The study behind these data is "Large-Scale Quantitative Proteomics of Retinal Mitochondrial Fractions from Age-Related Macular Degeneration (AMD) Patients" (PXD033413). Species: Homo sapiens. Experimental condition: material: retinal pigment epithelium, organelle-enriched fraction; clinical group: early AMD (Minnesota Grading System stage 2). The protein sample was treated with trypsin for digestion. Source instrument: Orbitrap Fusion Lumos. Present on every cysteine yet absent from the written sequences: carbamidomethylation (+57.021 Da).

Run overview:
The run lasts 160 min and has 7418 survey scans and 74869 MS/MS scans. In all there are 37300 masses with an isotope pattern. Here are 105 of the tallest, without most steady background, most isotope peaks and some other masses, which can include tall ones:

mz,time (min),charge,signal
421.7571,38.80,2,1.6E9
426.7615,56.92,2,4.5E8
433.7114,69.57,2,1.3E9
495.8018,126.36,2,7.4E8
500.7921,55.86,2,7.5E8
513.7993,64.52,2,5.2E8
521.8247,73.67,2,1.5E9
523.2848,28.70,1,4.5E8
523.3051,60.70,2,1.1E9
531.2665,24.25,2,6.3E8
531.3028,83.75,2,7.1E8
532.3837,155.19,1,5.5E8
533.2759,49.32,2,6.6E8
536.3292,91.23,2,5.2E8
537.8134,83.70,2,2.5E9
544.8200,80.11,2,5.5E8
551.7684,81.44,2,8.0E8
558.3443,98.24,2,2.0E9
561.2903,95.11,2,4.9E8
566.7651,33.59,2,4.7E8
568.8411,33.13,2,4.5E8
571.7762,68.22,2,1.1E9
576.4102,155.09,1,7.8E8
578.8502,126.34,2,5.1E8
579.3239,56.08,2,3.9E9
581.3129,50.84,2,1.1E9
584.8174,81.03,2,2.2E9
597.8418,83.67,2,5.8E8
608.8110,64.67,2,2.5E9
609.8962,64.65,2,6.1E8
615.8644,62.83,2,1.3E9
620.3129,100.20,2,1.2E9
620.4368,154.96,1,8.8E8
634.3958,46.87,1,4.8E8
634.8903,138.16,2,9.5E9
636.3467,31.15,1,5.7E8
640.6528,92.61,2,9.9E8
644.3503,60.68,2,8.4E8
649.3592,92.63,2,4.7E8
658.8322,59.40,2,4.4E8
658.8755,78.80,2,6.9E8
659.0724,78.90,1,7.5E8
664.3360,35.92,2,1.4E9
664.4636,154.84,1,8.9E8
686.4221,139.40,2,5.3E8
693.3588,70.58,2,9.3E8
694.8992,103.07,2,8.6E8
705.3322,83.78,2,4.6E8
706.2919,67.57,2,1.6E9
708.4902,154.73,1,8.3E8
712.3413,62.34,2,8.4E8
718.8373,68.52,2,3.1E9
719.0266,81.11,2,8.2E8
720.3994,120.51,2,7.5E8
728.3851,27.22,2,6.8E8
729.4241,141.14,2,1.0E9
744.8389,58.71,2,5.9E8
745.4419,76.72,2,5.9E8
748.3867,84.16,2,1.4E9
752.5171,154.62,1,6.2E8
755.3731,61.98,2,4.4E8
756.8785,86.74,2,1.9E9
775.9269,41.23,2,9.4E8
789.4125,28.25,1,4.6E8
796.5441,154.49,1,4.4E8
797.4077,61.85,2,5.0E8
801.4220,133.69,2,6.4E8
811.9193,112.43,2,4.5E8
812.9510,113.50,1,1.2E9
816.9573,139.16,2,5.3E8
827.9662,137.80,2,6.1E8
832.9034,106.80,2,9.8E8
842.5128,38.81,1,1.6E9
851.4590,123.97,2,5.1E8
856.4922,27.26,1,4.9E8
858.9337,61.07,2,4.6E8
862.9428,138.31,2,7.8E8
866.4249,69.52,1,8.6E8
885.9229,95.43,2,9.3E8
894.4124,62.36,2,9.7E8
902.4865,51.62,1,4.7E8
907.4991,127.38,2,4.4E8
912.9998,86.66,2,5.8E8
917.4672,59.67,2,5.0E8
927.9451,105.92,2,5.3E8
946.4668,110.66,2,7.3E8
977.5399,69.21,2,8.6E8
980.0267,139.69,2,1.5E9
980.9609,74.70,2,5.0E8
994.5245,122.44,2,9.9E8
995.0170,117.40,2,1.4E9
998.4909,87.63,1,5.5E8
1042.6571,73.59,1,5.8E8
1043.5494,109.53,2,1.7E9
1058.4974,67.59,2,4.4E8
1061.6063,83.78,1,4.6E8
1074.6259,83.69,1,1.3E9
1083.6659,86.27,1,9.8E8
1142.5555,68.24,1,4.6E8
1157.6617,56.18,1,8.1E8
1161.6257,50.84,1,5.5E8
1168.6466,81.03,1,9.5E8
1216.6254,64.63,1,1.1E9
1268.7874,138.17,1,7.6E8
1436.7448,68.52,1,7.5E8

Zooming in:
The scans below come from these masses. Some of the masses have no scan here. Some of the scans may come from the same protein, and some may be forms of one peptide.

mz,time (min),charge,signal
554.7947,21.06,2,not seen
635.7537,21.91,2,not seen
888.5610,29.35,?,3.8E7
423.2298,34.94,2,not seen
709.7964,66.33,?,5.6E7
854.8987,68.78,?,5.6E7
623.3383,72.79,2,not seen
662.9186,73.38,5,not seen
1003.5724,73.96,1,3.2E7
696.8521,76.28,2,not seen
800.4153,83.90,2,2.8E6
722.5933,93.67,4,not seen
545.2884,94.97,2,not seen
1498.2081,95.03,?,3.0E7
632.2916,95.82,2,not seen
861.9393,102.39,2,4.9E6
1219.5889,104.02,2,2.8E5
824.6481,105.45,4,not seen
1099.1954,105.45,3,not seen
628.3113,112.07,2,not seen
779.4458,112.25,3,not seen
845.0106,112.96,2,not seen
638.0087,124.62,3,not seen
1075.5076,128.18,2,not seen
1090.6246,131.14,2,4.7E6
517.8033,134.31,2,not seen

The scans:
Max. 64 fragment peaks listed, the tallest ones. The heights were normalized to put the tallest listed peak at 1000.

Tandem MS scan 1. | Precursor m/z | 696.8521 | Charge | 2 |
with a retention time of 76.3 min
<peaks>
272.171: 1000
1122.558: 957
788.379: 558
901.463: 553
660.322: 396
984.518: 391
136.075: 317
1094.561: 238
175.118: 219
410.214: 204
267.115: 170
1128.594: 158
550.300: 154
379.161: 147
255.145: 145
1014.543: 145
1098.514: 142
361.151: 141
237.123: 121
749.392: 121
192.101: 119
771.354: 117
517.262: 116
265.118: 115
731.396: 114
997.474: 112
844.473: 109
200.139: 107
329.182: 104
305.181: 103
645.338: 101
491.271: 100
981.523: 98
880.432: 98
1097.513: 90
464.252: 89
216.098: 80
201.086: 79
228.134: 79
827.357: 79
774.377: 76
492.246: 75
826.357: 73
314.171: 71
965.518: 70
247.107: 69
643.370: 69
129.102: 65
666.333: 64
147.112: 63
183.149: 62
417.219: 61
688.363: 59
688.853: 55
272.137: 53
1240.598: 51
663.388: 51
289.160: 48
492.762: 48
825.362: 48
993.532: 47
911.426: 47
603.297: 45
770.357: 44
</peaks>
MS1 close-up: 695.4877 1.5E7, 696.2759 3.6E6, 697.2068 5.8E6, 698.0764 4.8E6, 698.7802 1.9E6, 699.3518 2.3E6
Candidate: YTNLLQGWQNR
Certainty: high, 99%
Runners-up: none found
Protein: Oxysterol-binding protein-related protein 10 (OSBPL10, Q9BXB5)
Interpreted peaks:
175.118: y1
289.160: y2
417.219: y3
603.297: y4
660.322: y5
788.379: y6
901.463: y7
1014.543: y8
1128.594: y9
265.118: b2
379.161: b3
492.246: b4
272.137: y2-NH3
771.354: y6-NH3
247.107: b2-H2O
361.151: b3-H2O
237.123: a2
464.252: a4
329.182: internal TNL
136.075: imm(Y)

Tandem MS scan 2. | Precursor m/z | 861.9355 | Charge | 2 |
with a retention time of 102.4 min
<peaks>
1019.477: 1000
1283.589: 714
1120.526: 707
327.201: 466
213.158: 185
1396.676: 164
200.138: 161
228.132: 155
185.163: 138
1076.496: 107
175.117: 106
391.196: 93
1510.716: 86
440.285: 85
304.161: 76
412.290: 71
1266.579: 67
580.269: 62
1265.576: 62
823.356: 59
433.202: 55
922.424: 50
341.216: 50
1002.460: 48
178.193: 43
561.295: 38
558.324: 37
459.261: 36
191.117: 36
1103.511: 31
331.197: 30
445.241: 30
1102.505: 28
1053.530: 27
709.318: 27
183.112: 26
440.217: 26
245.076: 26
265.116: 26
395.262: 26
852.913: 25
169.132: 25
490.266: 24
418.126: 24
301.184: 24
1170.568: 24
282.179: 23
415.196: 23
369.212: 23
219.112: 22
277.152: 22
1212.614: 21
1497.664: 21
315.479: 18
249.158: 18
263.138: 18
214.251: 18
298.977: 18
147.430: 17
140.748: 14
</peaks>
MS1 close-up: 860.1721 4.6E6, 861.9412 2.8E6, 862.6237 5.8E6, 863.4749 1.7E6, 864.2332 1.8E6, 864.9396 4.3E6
Candidate: VLNLYTPVNEFEER
Certainty: high, 99%
Runners-up: none found
Protein: Unconventional myosin-Va (MYO5A, Q9Y4I1)
Interpreted peaks:
175.117: y1
304.161: y2
433.202: y3
580.269: y4
709.318: y5
823.356: y6
922.424: y7
1019.477: y8
1120.526: y9
1283.589: y10
1396.676: y11
1510.716: y12
213.158: b2
327.201: b3
440.285: b4
415.196: y3-H2O
1002.460: y8-NH3
1102.505: y9-H2O
1103.511: y9-NH3
1265.576: y10-H2O
185.163: a2
412.290: a4
200.138: internal LN-CO
228.132: internal LN
249.158: internal LY-CO
265.116: internal YT
277.152: internal LY
341.216: internal LNL
391.196: internal NLY
440.217: internal PVNE
1266.579: y10-H2O iso1

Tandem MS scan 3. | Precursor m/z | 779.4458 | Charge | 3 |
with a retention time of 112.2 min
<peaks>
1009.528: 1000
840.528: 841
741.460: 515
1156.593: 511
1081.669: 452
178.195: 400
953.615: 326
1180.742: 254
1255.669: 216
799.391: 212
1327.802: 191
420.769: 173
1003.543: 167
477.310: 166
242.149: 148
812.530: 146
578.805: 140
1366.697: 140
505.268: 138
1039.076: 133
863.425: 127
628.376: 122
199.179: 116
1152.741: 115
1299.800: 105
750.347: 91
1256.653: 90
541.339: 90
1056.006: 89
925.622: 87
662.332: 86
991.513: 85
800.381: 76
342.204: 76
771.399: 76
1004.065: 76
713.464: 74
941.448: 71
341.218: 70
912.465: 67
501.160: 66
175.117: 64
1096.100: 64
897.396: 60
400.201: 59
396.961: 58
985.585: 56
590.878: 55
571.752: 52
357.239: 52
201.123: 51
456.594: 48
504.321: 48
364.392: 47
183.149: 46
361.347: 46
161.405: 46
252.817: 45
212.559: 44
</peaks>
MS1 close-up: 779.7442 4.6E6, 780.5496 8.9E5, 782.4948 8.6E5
Candidate: RLLTSGIVIQVFPLHDSEALK
Certainty: high, 99%
Runners-up: none found
Protein: Anoctamin-10 (ANO10, Q9NW15)
Interpreted peaks:
662.332: y6
799.391: y7
400.201: y7^2
912.465: y8
1009.528: y9
505.268: y9^2
1156.593: y10
578.805: y10^2
1255.669: y11
628.376: b6
741.460: b7
840.528: b8
420.769: b8^2
953.615: b9
477.310: b9^2
1081.669: b10
541.339: b10^2
1180.742: b11
590.878: b11^2
1327.802: b12
1003.543: b18^2
1039.076: b19^2
991.513: y9-H2O
1366.697: y12-NH3
713.464: a7
812.530: a8
925.622: a9
1152.741: a11
242.149: internal IQ
341.218: internal VIQ

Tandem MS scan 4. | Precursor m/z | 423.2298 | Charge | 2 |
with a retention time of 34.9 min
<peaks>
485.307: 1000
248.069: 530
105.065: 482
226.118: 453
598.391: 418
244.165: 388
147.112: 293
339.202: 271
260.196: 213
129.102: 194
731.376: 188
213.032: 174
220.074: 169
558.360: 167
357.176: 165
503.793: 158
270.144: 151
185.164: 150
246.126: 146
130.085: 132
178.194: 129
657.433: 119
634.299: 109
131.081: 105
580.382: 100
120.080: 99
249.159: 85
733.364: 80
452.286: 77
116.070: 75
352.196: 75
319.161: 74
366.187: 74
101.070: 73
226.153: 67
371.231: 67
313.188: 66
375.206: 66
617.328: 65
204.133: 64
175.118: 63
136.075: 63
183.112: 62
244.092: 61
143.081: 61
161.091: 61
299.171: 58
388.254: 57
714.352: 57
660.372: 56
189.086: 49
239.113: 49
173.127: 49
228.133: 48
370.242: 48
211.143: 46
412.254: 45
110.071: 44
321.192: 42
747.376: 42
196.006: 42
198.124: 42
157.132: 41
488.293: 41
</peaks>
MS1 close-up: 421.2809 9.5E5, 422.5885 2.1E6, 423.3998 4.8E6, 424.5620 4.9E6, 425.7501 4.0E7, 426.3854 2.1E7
Candidate: SCLPQIK
Certainty: high, 99%
Runners-up: none found
Protein: Copine-3 (CPNE3, O75131)
Interpreted peaks:
147.112: y1
260.196: y2
388.254: y3
485.307: y4
598.391: y5
248.069: b2
129.102: y1-H2O
130.085: y1-NH3
370.242: y3-H2O
371.231: y3-NH3
220.074: a2
339.202: internal LPQ
452.286: internal LPQI
101.070: imm(Q)

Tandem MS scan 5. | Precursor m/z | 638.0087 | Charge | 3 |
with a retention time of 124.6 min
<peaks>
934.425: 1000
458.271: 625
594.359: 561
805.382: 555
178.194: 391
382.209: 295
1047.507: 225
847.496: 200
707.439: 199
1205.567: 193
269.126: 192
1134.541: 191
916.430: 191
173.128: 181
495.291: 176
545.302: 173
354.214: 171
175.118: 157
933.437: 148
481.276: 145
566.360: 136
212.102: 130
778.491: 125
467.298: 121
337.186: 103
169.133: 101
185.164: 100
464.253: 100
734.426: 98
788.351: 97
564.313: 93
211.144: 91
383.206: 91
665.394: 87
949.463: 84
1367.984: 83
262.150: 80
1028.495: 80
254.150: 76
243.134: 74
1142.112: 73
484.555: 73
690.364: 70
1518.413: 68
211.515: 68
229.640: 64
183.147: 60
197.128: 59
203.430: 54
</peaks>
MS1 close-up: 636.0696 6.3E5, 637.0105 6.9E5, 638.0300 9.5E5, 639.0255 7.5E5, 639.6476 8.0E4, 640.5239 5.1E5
Candidate: LPNGLVIASLEN[-17.0265]YSPVSR
Certainty: medium, 75%
Runners-up: none found
Protein: Cytochrome b-c1 complex subunit 2, mitochondrial (UQCRC2, P22695), if the peptide is right
Interpreted peaks:
175.118: y1
262.150: y2
458.271: y4
229.640: y4^2
545.302: y5
805.382: y7
934.425: y8
1047.507: y9
1134.541: y10
1205.567: y11
211.144: b2
382.209: b4
495.291: b5
594.359: b6
707.439: b7
788.351: y7-NH3
847.496: b9-H2O
183.147: a2
354.214: a4
467.298: a5
169.133: internal PV-CO
197.128: internal PV
212.102: internal PN
243.134: internal LE
269.126: internal PNG
481.276: internal PNGLV

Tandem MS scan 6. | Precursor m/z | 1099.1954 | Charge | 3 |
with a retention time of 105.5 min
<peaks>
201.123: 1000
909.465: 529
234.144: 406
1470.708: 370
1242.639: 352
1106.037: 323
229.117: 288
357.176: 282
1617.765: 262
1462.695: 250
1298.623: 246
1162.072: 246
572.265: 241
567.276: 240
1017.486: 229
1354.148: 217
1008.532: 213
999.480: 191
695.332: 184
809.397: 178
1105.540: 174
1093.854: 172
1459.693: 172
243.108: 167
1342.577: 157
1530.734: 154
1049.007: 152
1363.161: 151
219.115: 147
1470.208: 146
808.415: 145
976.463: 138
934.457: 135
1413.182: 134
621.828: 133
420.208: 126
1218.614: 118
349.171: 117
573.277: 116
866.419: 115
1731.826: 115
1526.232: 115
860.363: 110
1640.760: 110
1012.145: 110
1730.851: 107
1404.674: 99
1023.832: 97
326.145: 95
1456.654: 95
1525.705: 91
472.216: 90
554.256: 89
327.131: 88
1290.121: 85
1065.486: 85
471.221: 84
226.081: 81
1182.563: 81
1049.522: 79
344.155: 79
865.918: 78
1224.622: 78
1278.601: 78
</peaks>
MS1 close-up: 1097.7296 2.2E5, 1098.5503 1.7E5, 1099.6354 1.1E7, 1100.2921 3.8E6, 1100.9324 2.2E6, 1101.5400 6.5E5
Candidate: DIQNTQCLLNVEHLSAGCPHVTLQFADSK
Certainty: high, 99%
Runners-up: none found
Protein: Staphylococcal nuclease domain-containing protein 1 (SND1, Q7KZF4)
Interpreted peaks:
234.144: y2
349.171: y3
420.208: y4
567.276: y5
695.332: y6
808.415: y7
909.465: y8
1008.532: y9
1242.639: y11
621.828: y11^2
1459.693: y13
1530.734: y14
1617.765: y15
1730.851: y16
865.918: y16^2
934.457: y17^2
1105.540: y20^2
1162.072: y21^2
1218.614: y22^2
1298.623: y23^2
1413.182: y25^2
1470.208: y26^2
229.117: b2
357.176: b3
471.221: b4
572.265: b5
860.363: b7
1224.622: y11-H2O
1290.121: y23-NH3^2
1354.148: y24-NH3^2
1404.674: y25-NH3^2
1525.705: y27-NH3^2
554.256: b5-H2O
1182.563: b10-H2O
201.123: a2
243.108: internal QN
326.145: internal QNT-H2O
344.155: internal QNT
472.216: internal QNTQ
866.419: y16^2 iso1
1106.037: y20^2 iso1
1470.708: y26^2 iso1

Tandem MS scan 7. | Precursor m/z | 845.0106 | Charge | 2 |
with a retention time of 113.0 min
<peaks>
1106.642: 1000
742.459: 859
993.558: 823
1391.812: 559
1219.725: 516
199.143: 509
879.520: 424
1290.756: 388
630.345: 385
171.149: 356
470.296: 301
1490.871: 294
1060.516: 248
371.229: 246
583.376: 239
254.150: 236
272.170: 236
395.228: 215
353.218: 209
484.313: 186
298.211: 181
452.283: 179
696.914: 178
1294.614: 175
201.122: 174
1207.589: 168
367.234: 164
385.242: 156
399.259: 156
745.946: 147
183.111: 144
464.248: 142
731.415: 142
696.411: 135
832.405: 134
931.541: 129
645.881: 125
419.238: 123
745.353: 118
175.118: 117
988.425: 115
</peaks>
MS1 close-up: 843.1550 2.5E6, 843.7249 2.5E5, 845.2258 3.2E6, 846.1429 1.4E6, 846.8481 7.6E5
Candidate: VVVTAIINHPLLFPR
Certainty: high, 99%
Runners-up: none found
Protein: Inositol 1,4,5-trisphosphate receptor-interacting protein (ITPRIP, Q8IWB1)
Interpreted peaks:
175.118: y1
272.170: y2
419.238: y3
742.459: y6
879.520: y7
993.558: y8
1106.642: y9
1219.725: y10
1290.756: y11
645.881: y11^2
1391.812: y12
696.411: y12^2
1490.871: y13
745.946: y13^2
199.143: b2
298.211: b3
399.259: b4
470.296: b5
583.376: b6
452.283: b5-H2O
171.149: a2
183.111: internal VT-H2O
201.122: internal VT
371.229: internal VVTA
385.242: internal VTAI
696.914: y12^2 iso1

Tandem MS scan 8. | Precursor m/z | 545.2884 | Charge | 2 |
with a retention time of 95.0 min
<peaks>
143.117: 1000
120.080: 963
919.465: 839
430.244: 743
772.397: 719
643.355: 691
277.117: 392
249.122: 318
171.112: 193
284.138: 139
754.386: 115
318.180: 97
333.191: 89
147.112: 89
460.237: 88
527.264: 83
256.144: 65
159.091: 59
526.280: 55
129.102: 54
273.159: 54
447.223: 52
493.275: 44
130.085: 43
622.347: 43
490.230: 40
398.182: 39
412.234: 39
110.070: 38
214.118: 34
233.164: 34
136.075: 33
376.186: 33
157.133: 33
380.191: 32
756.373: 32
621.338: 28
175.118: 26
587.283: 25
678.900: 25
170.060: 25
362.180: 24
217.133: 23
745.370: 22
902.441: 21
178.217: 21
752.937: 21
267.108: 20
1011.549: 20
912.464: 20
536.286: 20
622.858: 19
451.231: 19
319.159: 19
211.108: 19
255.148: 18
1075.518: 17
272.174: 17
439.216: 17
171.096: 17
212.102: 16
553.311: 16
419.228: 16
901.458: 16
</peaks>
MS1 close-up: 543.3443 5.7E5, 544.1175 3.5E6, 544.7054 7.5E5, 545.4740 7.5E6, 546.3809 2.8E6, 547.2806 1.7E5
Candidate: GLFEVNPWK
Certainty: high, 99%
Runners-up: none found
Protein: Adipocyte plasma membrane-associated protein (APMAP, Q9HDC9)
Interpreted peaks:
147.112: y1
333.191: y2
430.244: y3
643.355: y5
772.397: y6
919.465: y7
460.237: y7^2
171.112: b2
318.180: b3
447.223: b4
129.102: y1-H2O
130.085: y1-NH3
412.234: y3-H2O
527.264: y4-NH3
754.386: y6-H2O
901.458: y7-H2O
902.441: y7-NH3
451.231: y7-H2O^2
143.117: a2
419.228: a4
536.286: parent-H2O^2
212.102: internal NP
214.118: internal VN
249.122: internal FE-CO
256.144: internal PW-CO
277.117: internal FE
284.138: internal PW
376.186: internal FEV
398.182: internal NPW
490.230: internal FEVN
120.080: imm(F)
159.091: imm(W)

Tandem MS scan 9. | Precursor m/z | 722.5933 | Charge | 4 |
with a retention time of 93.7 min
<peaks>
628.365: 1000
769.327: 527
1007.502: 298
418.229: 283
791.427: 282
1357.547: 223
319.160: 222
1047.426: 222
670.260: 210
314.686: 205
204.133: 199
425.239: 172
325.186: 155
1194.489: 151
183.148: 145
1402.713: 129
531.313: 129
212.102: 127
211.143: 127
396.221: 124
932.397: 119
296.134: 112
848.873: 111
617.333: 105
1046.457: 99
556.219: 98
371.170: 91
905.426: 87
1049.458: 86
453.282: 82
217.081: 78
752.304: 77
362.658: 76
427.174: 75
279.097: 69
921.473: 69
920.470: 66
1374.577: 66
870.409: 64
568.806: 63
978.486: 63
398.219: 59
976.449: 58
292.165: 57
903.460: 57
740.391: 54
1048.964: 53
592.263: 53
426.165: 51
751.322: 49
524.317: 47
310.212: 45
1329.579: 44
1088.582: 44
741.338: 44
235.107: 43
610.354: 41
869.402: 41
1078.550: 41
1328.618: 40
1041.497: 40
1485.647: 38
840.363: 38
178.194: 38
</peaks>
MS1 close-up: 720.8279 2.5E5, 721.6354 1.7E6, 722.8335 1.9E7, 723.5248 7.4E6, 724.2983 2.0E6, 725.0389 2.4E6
Candidate: GTHMENVYDFYKPNLASEYPIVDGK
Certainty: high, 99%
Runners-up: none found
Protein: Hydroxymethylglutaryl-CoA synthase, mitochondrial (HMGCS2, P54868)
Interpreted peaks:
204.133: y2
319.160: y3
418.229: y4
531.313: y5
628.365: y6
314.686: y6^2
791.427: y7
396.221: y7^2
920.470: y8
1007.502: y9
1402.713: y13
978.486: y17^2
296.134: b3
427.174: b4
556.219: b5
670.260: b6
769.327: b7
932.397: b8
1047.426: b9
1194.489: b10
1357.547: b11
1485.647: b12
848.873: b14^2
1048.964: b18^2
610.354: y6-H2O
751.322: b7-H2O
752.304: b7-NH3
840.363: b14-NH3^2
741.338: a7
183.148: internal PI-CO
211.143: internal PI
212.102: internal PN
217.081: internal SE
279.097: internal YD
292.165: internal YK
310.212: internal PIV
325.186: internal PNL
425.239: internal PIVD
426.165: internal YDF
453.282: internal KPNL
921.473: y8 iso1
1049.458: b18^2 iso1

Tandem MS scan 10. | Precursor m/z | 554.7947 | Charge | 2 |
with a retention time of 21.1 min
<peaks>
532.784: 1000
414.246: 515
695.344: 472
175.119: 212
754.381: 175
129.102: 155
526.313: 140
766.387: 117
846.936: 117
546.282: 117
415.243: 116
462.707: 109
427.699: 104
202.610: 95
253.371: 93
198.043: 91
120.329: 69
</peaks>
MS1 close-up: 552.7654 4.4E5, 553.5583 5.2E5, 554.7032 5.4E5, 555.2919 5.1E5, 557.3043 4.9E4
Candidate: TPRPQDAPAR
Certainty: fairly high, 90%
Runners-up: none found
Protein: Cordon-bleu protein-like 1 (COBLL1, Q53SF7)
Interpreted peaks:
175.119: y1
414.246: y4
754.381: y7
695.344: b6
766.387: b7
546.282: parent-NH3^2

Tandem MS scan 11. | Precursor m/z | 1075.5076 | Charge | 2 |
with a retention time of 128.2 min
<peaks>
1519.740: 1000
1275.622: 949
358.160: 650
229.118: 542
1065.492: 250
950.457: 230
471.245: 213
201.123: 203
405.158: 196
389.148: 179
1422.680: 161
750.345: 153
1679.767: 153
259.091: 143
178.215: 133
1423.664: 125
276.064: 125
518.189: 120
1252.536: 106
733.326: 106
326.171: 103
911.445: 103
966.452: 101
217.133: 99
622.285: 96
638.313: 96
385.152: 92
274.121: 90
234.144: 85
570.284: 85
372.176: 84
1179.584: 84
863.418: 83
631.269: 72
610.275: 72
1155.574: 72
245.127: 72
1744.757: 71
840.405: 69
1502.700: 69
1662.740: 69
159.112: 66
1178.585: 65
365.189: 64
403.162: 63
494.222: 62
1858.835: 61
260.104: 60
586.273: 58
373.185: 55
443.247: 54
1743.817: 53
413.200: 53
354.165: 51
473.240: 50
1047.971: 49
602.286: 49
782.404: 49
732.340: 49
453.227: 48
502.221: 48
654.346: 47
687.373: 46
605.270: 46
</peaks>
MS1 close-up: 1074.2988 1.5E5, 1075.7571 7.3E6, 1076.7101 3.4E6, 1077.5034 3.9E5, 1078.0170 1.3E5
Candidate: VEELCPFPLDSLQQEMSK
Certainty: high, 99%
Runners-up: none found
Protein: 2-oxoadipate dehydrogenase complex component E1 (DHTKD1, Q96HY7)
Interpreted peaks:
234.144: y2
365.189: y3
494.222: y4
622.285: y5
750.345: y6
863.418: y7
950.457: y8
1065.492: y9
1178.585: y10
1275.622: y11
638.313: y11^2
1422.680: y12
1519.740: y13
1679.767: y14
840.405: y14^2
229.118: b2
358.160: b3
471.245: b4
631.269: b5
732.340: y6-H2O
733.326: y6-NH3
1502.700: y13-NH3
1662.740: y14-NH3
453.227: b4-H2O
201.123: a2
443.247: a4
217.133: internal PF-CO
245.127: internal PF
259.091: internal EE
274.121: internal LC
326.171: internal PLD
354.165: internal EEL-H2O
372.176: internal EEL
385.152: internal ELC-H2O
389.148: internal QEM
403.162: internal ELC
405.158: internal CPF
413.200: internal PLDS
473.240: internal FPLD
654.346: internal PLDSLQ
1179.584: y10 iso1

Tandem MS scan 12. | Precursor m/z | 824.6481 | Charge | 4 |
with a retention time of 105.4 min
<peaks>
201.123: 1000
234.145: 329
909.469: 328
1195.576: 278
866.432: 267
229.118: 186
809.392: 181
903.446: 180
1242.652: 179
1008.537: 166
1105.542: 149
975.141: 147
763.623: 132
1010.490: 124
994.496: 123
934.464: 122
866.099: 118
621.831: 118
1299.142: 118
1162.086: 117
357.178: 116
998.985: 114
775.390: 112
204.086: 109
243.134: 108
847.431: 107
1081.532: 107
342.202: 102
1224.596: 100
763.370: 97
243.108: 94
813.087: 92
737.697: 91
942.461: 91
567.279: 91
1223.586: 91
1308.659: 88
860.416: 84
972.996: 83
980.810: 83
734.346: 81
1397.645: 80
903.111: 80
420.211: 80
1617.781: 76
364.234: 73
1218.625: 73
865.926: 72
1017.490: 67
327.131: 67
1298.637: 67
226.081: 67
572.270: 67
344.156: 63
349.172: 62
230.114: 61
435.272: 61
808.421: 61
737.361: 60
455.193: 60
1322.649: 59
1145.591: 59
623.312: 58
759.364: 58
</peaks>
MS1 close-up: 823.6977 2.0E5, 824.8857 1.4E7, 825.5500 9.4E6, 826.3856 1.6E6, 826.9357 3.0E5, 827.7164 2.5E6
Same neutral mass as scan 6, at another charge and at about the same time. Shared peaks include scan 6's y11^2, y15, y16^2, y17^2, y20^2, y21^2, y22^2 and y23^2.
Candidate: DIQNTQCLLNVEHLSAGCPHVTLQFADSK
Certainty: high, 99%
Runners-up: none found
Protein: Staphylococcal nuclease domain-containing protein 1 (SND1, Q7KZF4)
Interpreted peaks:
234.145: y2
349.172: y3
420.211: y4
567.279: y5
808.421: y7
909.469: y8
1008.537: y9
1145.591: y10
1242.652: y11
621.831: y11^2
1617.781: y15
809.392: y15^2
865.926: y16^2
934.464: y17^2
623.312: y17^3
998.985: y18^2
1105.542: y20^2
737.361: y20^3
1162.086: y21^2
1218.625: y22^2
1298.637: y23^2
866.099: y23^3
942.461: y25^3
229.118: b2
357.178: b3
572.270: b5
763.370: b20^3
201.123: a2
230.114: internal TQ
243.108: internal QN
344.156: internal QNT
737.697: y20^3 iso1
866.432: y23^3 iso1
1299.142: y23^2 iso1
Another precursor seems to contribute: LEVINSFLTDASQGR (2+, m/z 825.43): b2 243.134, b3 342.202, y7 734.346, y8 847.431, y9 994.496, y10 1081.532, y11 1195.576, y12 1308.659

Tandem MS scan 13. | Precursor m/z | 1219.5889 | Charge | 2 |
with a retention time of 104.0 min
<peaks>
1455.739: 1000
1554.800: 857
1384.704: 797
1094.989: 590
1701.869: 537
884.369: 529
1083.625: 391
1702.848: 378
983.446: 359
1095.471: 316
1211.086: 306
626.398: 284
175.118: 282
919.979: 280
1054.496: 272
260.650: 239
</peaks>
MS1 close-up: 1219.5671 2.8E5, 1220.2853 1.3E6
Candidate: MTFYGHFVAGEDQESIQPLLR
Certainty: fairly high, 90%
Runners-up: none found
Protein: Proline dehydrogenase 1, mitochondrial (PRODH, O43272)
Interpreted peaks:
175.118: y1
626.398: y5
1083.625: y9
1384.704: y12
1455.739: y13
1554.800: y14
1701.869: y15
919.979: y16^2
884.369: b7
983.446: b8
1054.496: b9
1211.086: parent-NH3^2

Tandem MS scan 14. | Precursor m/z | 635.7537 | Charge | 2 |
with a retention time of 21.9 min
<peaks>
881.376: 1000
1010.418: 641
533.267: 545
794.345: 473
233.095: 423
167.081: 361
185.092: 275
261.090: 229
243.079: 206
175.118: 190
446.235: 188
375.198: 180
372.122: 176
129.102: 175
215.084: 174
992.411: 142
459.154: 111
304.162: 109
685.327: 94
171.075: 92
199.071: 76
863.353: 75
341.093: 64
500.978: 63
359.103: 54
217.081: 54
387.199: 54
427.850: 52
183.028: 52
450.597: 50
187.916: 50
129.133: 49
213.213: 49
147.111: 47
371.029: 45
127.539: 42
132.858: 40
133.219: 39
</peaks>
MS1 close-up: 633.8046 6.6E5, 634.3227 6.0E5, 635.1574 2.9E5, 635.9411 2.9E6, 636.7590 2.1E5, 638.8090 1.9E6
Candidate: EMESCTSAAER
Certainty: high, 99%
Runners-up: none found
Protein: Proline dehydrogenase 1, mitochondrial (PRODH, O43272)
Interpreted peaks:
175.118: y1
304.162: y2
375.198: y3
446.235: y4
533.267: y5
794.345: y7
881.376: y8
1010.418: y9
261.090: b2
992.411: y9-H2O
243.079: b2-H2O
372.122: b3-H2O
459.154: b4-H2O
233.095: a2
199.071: internal ES-H2O
217.081: internal ES

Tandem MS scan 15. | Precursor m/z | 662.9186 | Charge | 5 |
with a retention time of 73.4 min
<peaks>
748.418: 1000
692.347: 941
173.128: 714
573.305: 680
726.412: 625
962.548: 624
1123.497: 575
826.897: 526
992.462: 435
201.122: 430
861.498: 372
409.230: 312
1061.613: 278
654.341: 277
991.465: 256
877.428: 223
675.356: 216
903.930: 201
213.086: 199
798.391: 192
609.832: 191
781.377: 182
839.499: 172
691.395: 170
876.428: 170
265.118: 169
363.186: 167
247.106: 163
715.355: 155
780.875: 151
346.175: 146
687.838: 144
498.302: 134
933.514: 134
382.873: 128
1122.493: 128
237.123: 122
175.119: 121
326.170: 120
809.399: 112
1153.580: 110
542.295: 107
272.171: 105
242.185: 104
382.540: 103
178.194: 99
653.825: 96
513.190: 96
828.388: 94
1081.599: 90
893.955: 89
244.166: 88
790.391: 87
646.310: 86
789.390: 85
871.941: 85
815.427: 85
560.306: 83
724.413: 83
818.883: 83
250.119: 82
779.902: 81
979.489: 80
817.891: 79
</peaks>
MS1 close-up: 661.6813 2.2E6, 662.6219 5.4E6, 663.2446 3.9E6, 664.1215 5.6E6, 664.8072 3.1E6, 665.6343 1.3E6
Candidate: LRDLLDIANGHMMDGPGENDPDLKPADHPR via the M+1 peak
Certainty: high, 99%
Runners-up: none found
Protein: Protein C-mannosyl-transferase DPY19L3 (DPY19L3, Q6ZPD9)
Interpreted peaks:
175.119: y1
272.171: y2
409.230: y3
692.347: y6
933.514: y8
573.305: y10^2
382.540: y10^3
687.838: y12^2
780.875: y14^2
498.302: b4
726.412: b6
839.499: b7
1081.599: b10
609.832: b11^2
675.356: b12^2
798.391: b14^2
826.897: b15^2
903.930: b17^2
789.390: b14-H2O^2
817.891: b15-H2O^2
326.170: internal PDL
513.190: internal PGEND
382.873: y10^3 iso1
781.377: y14^2 iso1

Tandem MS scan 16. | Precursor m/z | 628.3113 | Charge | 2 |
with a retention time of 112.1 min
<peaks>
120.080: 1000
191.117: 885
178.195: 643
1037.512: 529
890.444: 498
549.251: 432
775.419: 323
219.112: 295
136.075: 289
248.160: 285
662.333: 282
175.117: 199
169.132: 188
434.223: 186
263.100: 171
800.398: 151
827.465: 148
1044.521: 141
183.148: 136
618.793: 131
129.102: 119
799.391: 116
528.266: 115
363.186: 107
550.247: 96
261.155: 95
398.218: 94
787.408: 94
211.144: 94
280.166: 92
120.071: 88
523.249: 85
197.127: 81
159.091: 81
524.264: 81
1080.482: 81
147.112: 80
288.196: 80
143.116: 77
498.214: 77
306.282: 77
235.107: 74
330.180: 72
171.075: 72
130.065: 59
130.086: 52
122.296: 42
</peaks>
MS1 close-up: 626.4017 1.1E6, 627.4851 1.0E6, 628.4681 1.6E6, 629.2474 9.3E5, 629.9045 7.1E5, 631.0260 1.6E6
Candidate: AFFDLIDADTK
Certainty: high, 99%
Runners-up: none found
Protein: GPI inositol-deacylase (PGAP1, Q75T13)
Interpreted peaks:
147.112: y1
248.160: y2
363.186: y3
434.223: y4
549.251: y5
662.333: y6
775.419: y7
890.444: y8
1037.512: y9
219.112: b2
129.102: y1-H2O
130.086: y1-NH3
191.117: a2
235.107: internal FD-CO
263.100: internal FD
120.080: imm(F)

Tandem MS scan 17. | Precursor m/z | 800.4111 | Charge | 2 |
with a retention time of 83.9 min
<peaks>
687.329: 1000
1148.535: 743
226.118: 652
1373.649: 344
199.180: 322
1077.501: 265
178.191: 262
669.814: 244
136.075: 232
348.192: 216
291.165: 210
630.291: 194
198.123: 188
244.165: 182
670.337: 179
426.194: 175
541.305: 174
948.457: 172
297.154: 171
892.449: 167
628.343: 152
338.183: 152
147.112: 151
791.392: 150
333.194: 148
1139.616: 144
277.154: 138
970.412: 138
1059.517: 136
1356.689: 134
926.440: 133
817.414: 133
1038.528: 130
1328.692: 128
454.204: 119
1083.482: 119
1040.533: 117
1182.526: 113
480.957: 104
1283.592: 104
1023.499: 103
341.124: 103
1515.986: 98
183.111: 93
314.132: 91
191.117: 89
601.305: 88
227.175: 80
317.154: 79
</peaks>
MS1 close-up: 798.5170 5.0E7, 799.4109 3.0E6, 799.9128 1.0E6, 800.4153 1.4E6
Candidate: LLPQAEMFEHLSGK
Certainty: high, 99%
Runners-up: none found
Protein: Microtubule-actin cross-linking factor 1, isoforms 1/2/3/4/5 (MACF1, Q9UPN3)
Interpreted peaks:
147.112: y1
291.165: y3
541.305: y5
817.414: y7
948.457: y8
1077.501: y9
1148.535: y10
1373.649: y12
687.329: y12^2
227.175: b2
1059.517: b9
630.291: y11-NH3^2
199.180: a2
198.123: internal PQ-CO
226.118: internal PQ
297.154: internal PQA
338.183: internal HLS
426.194: internal PQAE

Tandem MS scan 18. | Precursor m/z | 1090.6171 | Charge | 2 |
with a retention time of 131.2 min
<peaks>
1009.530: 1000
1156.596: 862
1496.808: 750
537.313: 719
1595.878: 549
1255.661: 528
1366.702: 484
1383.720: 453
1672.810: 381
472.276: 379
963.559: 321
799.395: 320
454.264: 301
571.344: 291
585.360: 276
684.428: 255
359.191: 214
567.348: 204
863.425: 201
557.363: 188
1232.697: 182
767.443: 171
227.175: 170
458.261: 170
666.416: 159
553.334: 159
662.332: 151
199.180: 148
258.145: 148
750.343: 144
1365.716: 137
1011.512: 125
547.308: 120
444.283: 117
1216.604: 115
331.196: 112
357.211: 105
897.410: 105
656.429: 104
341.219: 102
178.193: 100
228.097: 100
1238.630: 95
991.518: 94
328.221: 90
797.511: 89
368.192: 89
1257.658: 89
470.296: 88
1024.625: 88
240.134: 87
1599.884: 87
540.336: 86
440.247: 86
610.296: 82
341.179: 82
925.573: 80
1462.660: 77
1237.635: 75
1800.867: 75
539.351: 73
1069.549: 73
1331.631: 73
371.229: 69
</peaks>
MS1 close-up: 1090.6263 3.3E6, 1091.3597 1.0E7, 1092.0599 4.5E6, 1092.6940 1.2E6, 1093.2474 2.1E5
Against scan 3, the neutral mass is about 156.10 Da lighter. Recurring here: scan 3's y6, y7, y9, y10 and y11. Moved by the same mass: scan 3's b6 to 472.276 (b5 here), b7 to 585.360 (b6 here), b8 to 684.428 (b7 here), b9 to 797.511 (b8 here), b10 to 925.573 (b9 here).
Candidate: LLTSGIVIQVFPLHDSEALK
Certainty: high, 99%
Runners-up: none found
Protein: Anoctamin-10 (ANO10, Q9NW15)
Interpreted peaks:
547.308: y5
662.332: y6
799.395: y7
1009.530: y9
1156.596: y10
1255.661: y11
1383.720: y12
1496.808: y13
1595.878: y14
227.175: b2
328.221: b3
472.276: b5
585.360: b6
684.428: b7
797.511: b8
925.573: b9
991.518: y9-H2O
1238.630: y11-NH3
1365.716: y12-H2O
1366.702: y12-NH3
454.264: b5-H2O
567.348: b6-H2O
666.416: b7-H2O
199.180: a2
444.283: a5
557.363: a6
656.429: a7
240.134: internal SGI-H2O
258.145: internal SGI
341.219: internal VIQ
357.211: internal SGIV
359.191: internal LTSG
Another precursor seems to contribute: KPAAGLSAAPVPTAPAAGAPLMDFGNDFVPPAPR (3+, m/z 1091.23): y5 537.313, b9 767.443, b11 963.559, y11 1216.604, b14 1232.697, y12 1331.631, b19 1599.884, y15 1672.810, y17 1800.867

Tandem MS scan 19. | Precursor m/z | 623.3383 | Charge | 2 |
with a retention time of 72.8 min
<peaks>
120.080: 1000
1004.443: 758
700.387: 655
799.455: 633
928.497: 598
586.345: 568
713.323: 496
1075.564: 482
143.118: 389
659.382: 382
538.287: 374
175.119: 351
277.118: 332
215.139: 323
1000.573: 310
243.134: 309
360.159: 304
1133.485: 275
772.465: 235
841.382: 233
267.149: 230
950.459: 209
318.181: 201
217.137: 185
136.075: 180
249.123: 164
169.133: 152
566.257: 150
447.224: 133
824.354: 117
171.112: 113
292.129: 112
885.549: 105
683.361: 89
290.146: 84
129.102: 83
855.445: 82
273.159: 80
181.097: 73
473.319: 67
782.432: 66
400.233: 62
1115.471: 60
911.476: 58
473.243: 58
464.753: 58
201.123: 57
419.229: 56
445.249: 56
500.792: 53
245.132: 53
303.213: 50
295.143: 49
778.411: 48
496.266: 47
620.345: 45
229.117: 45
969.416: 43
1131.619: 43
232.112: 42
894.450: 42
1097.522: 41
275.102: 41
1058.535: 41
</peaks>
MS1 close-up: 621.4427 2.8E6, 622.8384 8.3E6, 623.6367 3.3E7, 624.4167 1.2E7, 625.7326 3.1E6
Compared with scan 8, this peptide measures about 156.10 Da heavier. The peaks in common include that scan's b2, b3 and b4. Moved by the same mass: that scan's y1 to 303.213 (y2 here), y3 to 586.345 (y4 here), y5 to 799.455 (y6 here), y6 to 928.497 (y7 here), y7 to 1075.564 (y8 here).
Candidate: GLFEVNPWKR
Certainty: high, 99%
Runners-up: none found
Protein: Adipocyte plasma membrane-associated protein (APMAP, Q9HDC9)
Interpreted peaks:
175.119: y1
303.213: y2
586.345: y4
700.387: y5
799.455: y6
400.233: y6^2
928.497: y7
464.753: y7^2
1075.564: y8
538.287: y8^2
171.112: b2
318.181: b3
447.224: b4
683.361: y5-NH3
782.432: y6-NH3
911.476: y7-NH3
1058.535: y8-NH3
143.118: a2
419.229: a4
201.123: internal EV-CO
229.117: internal EV
249.123: internal FE-CO
277.118: internal FE
120.080: imm(F)
Another precursor seems to contribute: IEYQFFEDR (2+, m/z 623.79): b2 243.134, y2 290.146, y4 566.257, y5 713.323, y6 841.382, y7 1004.443, y8 1133.485

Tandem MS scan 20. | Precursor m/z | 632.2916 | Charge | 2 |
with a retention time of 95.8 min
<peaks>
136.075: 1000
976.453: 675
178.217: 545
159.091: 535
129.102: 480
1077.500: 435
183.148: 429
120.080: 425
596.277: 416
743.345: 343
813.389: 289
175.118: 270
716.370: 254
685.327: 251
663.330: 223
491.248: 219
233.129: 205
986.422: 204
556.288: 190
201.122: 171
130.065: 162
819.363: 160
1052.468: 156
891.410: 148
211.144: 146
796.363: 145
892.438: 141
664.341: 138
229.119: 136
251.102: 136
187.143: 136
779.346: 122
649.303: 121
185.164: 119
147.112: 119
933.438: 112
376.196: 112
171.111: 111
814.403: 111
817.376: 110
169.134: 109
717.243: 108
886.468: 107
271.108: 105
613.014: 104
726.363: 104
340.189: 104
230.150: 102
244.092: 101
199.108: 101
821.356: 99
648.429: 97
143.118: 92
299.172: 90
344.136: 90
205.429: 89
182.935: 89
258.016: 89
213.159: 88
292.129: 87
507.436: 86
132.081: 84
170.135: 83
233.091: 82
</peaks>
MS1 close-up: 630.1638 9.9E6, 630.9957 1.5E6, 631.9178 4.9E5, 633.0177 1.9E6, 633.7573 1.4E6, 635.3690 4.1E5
Candidate: WTYQEFFSR
Certainty: high, 98%
Runners-up: none found
Protein: Unconventional myosin-Va (MYO5A, Q9Y4I1)
Interpreted peaks:
175.118: y1
556.288: y4
685.327: y5
813.389: y6
976.453: y7
1077.500: y8
796.363: y6-NH3
120.080: imm(F)
136.075: imm(Y)
159.091: imm(W)

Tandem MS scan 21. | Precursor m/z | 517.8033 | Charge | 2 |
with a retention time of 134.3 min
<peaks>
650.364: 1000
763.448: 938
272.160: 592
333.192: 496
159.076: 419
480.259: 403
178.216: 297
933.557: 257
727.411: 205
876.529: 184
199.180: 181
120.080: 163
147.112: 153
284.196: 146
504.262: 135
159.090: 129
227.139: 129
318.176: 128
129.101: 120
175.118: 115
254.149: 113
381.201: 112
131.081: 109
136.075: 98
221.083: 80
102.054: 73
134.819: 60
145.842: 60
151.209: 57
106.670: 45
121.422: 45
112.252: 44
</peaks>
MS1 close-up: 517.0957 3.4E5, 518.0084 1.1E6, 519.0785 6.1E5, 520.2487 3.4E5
Candidate: TGLLGIFWK
Certainty: high, 99%
Runners-up: none found
Protein: Protein kish-A (TMEM167A, Q8TBQ9)
Interpreted peaks:
147.112: y1
333.192: y2
480.259: y3
650.364: y5
763.448: y6
876.529: y7
933.557: y8
159.076: b2
272.160: b3
129.101: y1-H2O
254.149: b3-H2O
131.081: a2
284.196: internal GLL
504.262: internal GIFW
120.080: imm(F)
159.090: imm(W)

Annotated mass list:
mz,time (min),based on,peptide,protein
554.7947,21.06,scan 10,TPRPQDAPAR,COBLL1
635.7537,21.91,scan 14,EMESCTSAAER,PRODH
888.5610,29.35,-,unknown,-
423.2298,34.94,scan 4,SCLPQIK,CPNE3
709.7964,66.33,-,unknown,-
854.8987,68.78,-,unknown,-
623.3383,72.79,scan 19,GLFEVNPWKR,APMAP
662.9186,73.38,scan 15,LRDLLDIANGHMMDGPGENDPDLKPADHPR via the M+1 peak,DPY19L3
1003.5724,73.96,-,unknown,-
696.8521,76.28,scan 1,YTNLLQGWQNR,OSBPL10
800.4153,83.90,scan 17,LLPQAEMFEHLSGK,MACF1
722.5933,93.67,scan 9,GTHMENVYDFYKPNLASEYPIVDGK,HMGCS2
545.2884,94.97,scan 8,GLFEVNPWK,APMAP
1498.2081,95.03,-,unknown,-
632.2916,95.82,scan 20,WTYQEFFSR,MYO5A
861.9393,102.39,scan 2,VLNLYTPVNEFEER,MYO5A
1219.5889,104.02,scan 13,MTFYGHFVAGEDQESIQPLLR,PRODH
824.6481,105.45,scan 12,DIQNTQCLLNVEHLSAGCPHVTLQFADSK,SND1
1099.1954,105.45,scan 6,DIQNTQCLLNVEHLSAGCPHVTLQFADSK,SND1
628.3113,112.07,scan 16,AFFDLIDADTK,PGAP1
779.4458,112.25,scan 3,RLLTSGIVIQVFPLHDSEALK,ANO10
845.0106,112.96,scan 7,VVVTAIINHPLLFPR,ITPRIP
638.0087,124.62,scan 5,LPNGLVIASLEN[-17.0265]YSPVSR (uncertain),"UQCRC2, if the peptide is right"
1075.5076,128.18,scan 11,VEELCPFPLDSLQQEMSK,DHTKD1
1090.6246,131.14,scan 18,LLTSGIVIQVFPLHDSEALK,ANO10
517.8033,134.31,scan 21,TGLLGIFWK,TMEM167A

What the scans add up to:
- Scans 2 and 20: 2 peptides of Unconventional myosin-Va (MYO5A, Q9Y4I1). These scans cover residues 701-709 and 1782-1795 of its 1855 residues.
- Scans 3 and 18: 2 peptides of Anoctamin-10 (ANO10, Q9NW15). These scans cover residues 160-180 of its 660 residues.
- Scans 8 and 19: 2 peptides of Adipocyte plasma membrane-associated protein (APMAP, Q9HDC9). These scans cover residues 171-180 of its 416 residues.
- Scans 13 and 14: 2 peptides of Proline dehydrogenase 1, mitochondrial (PRODH, O43272). These scans cover residues 111-131 and 159-169 of its 600 residues.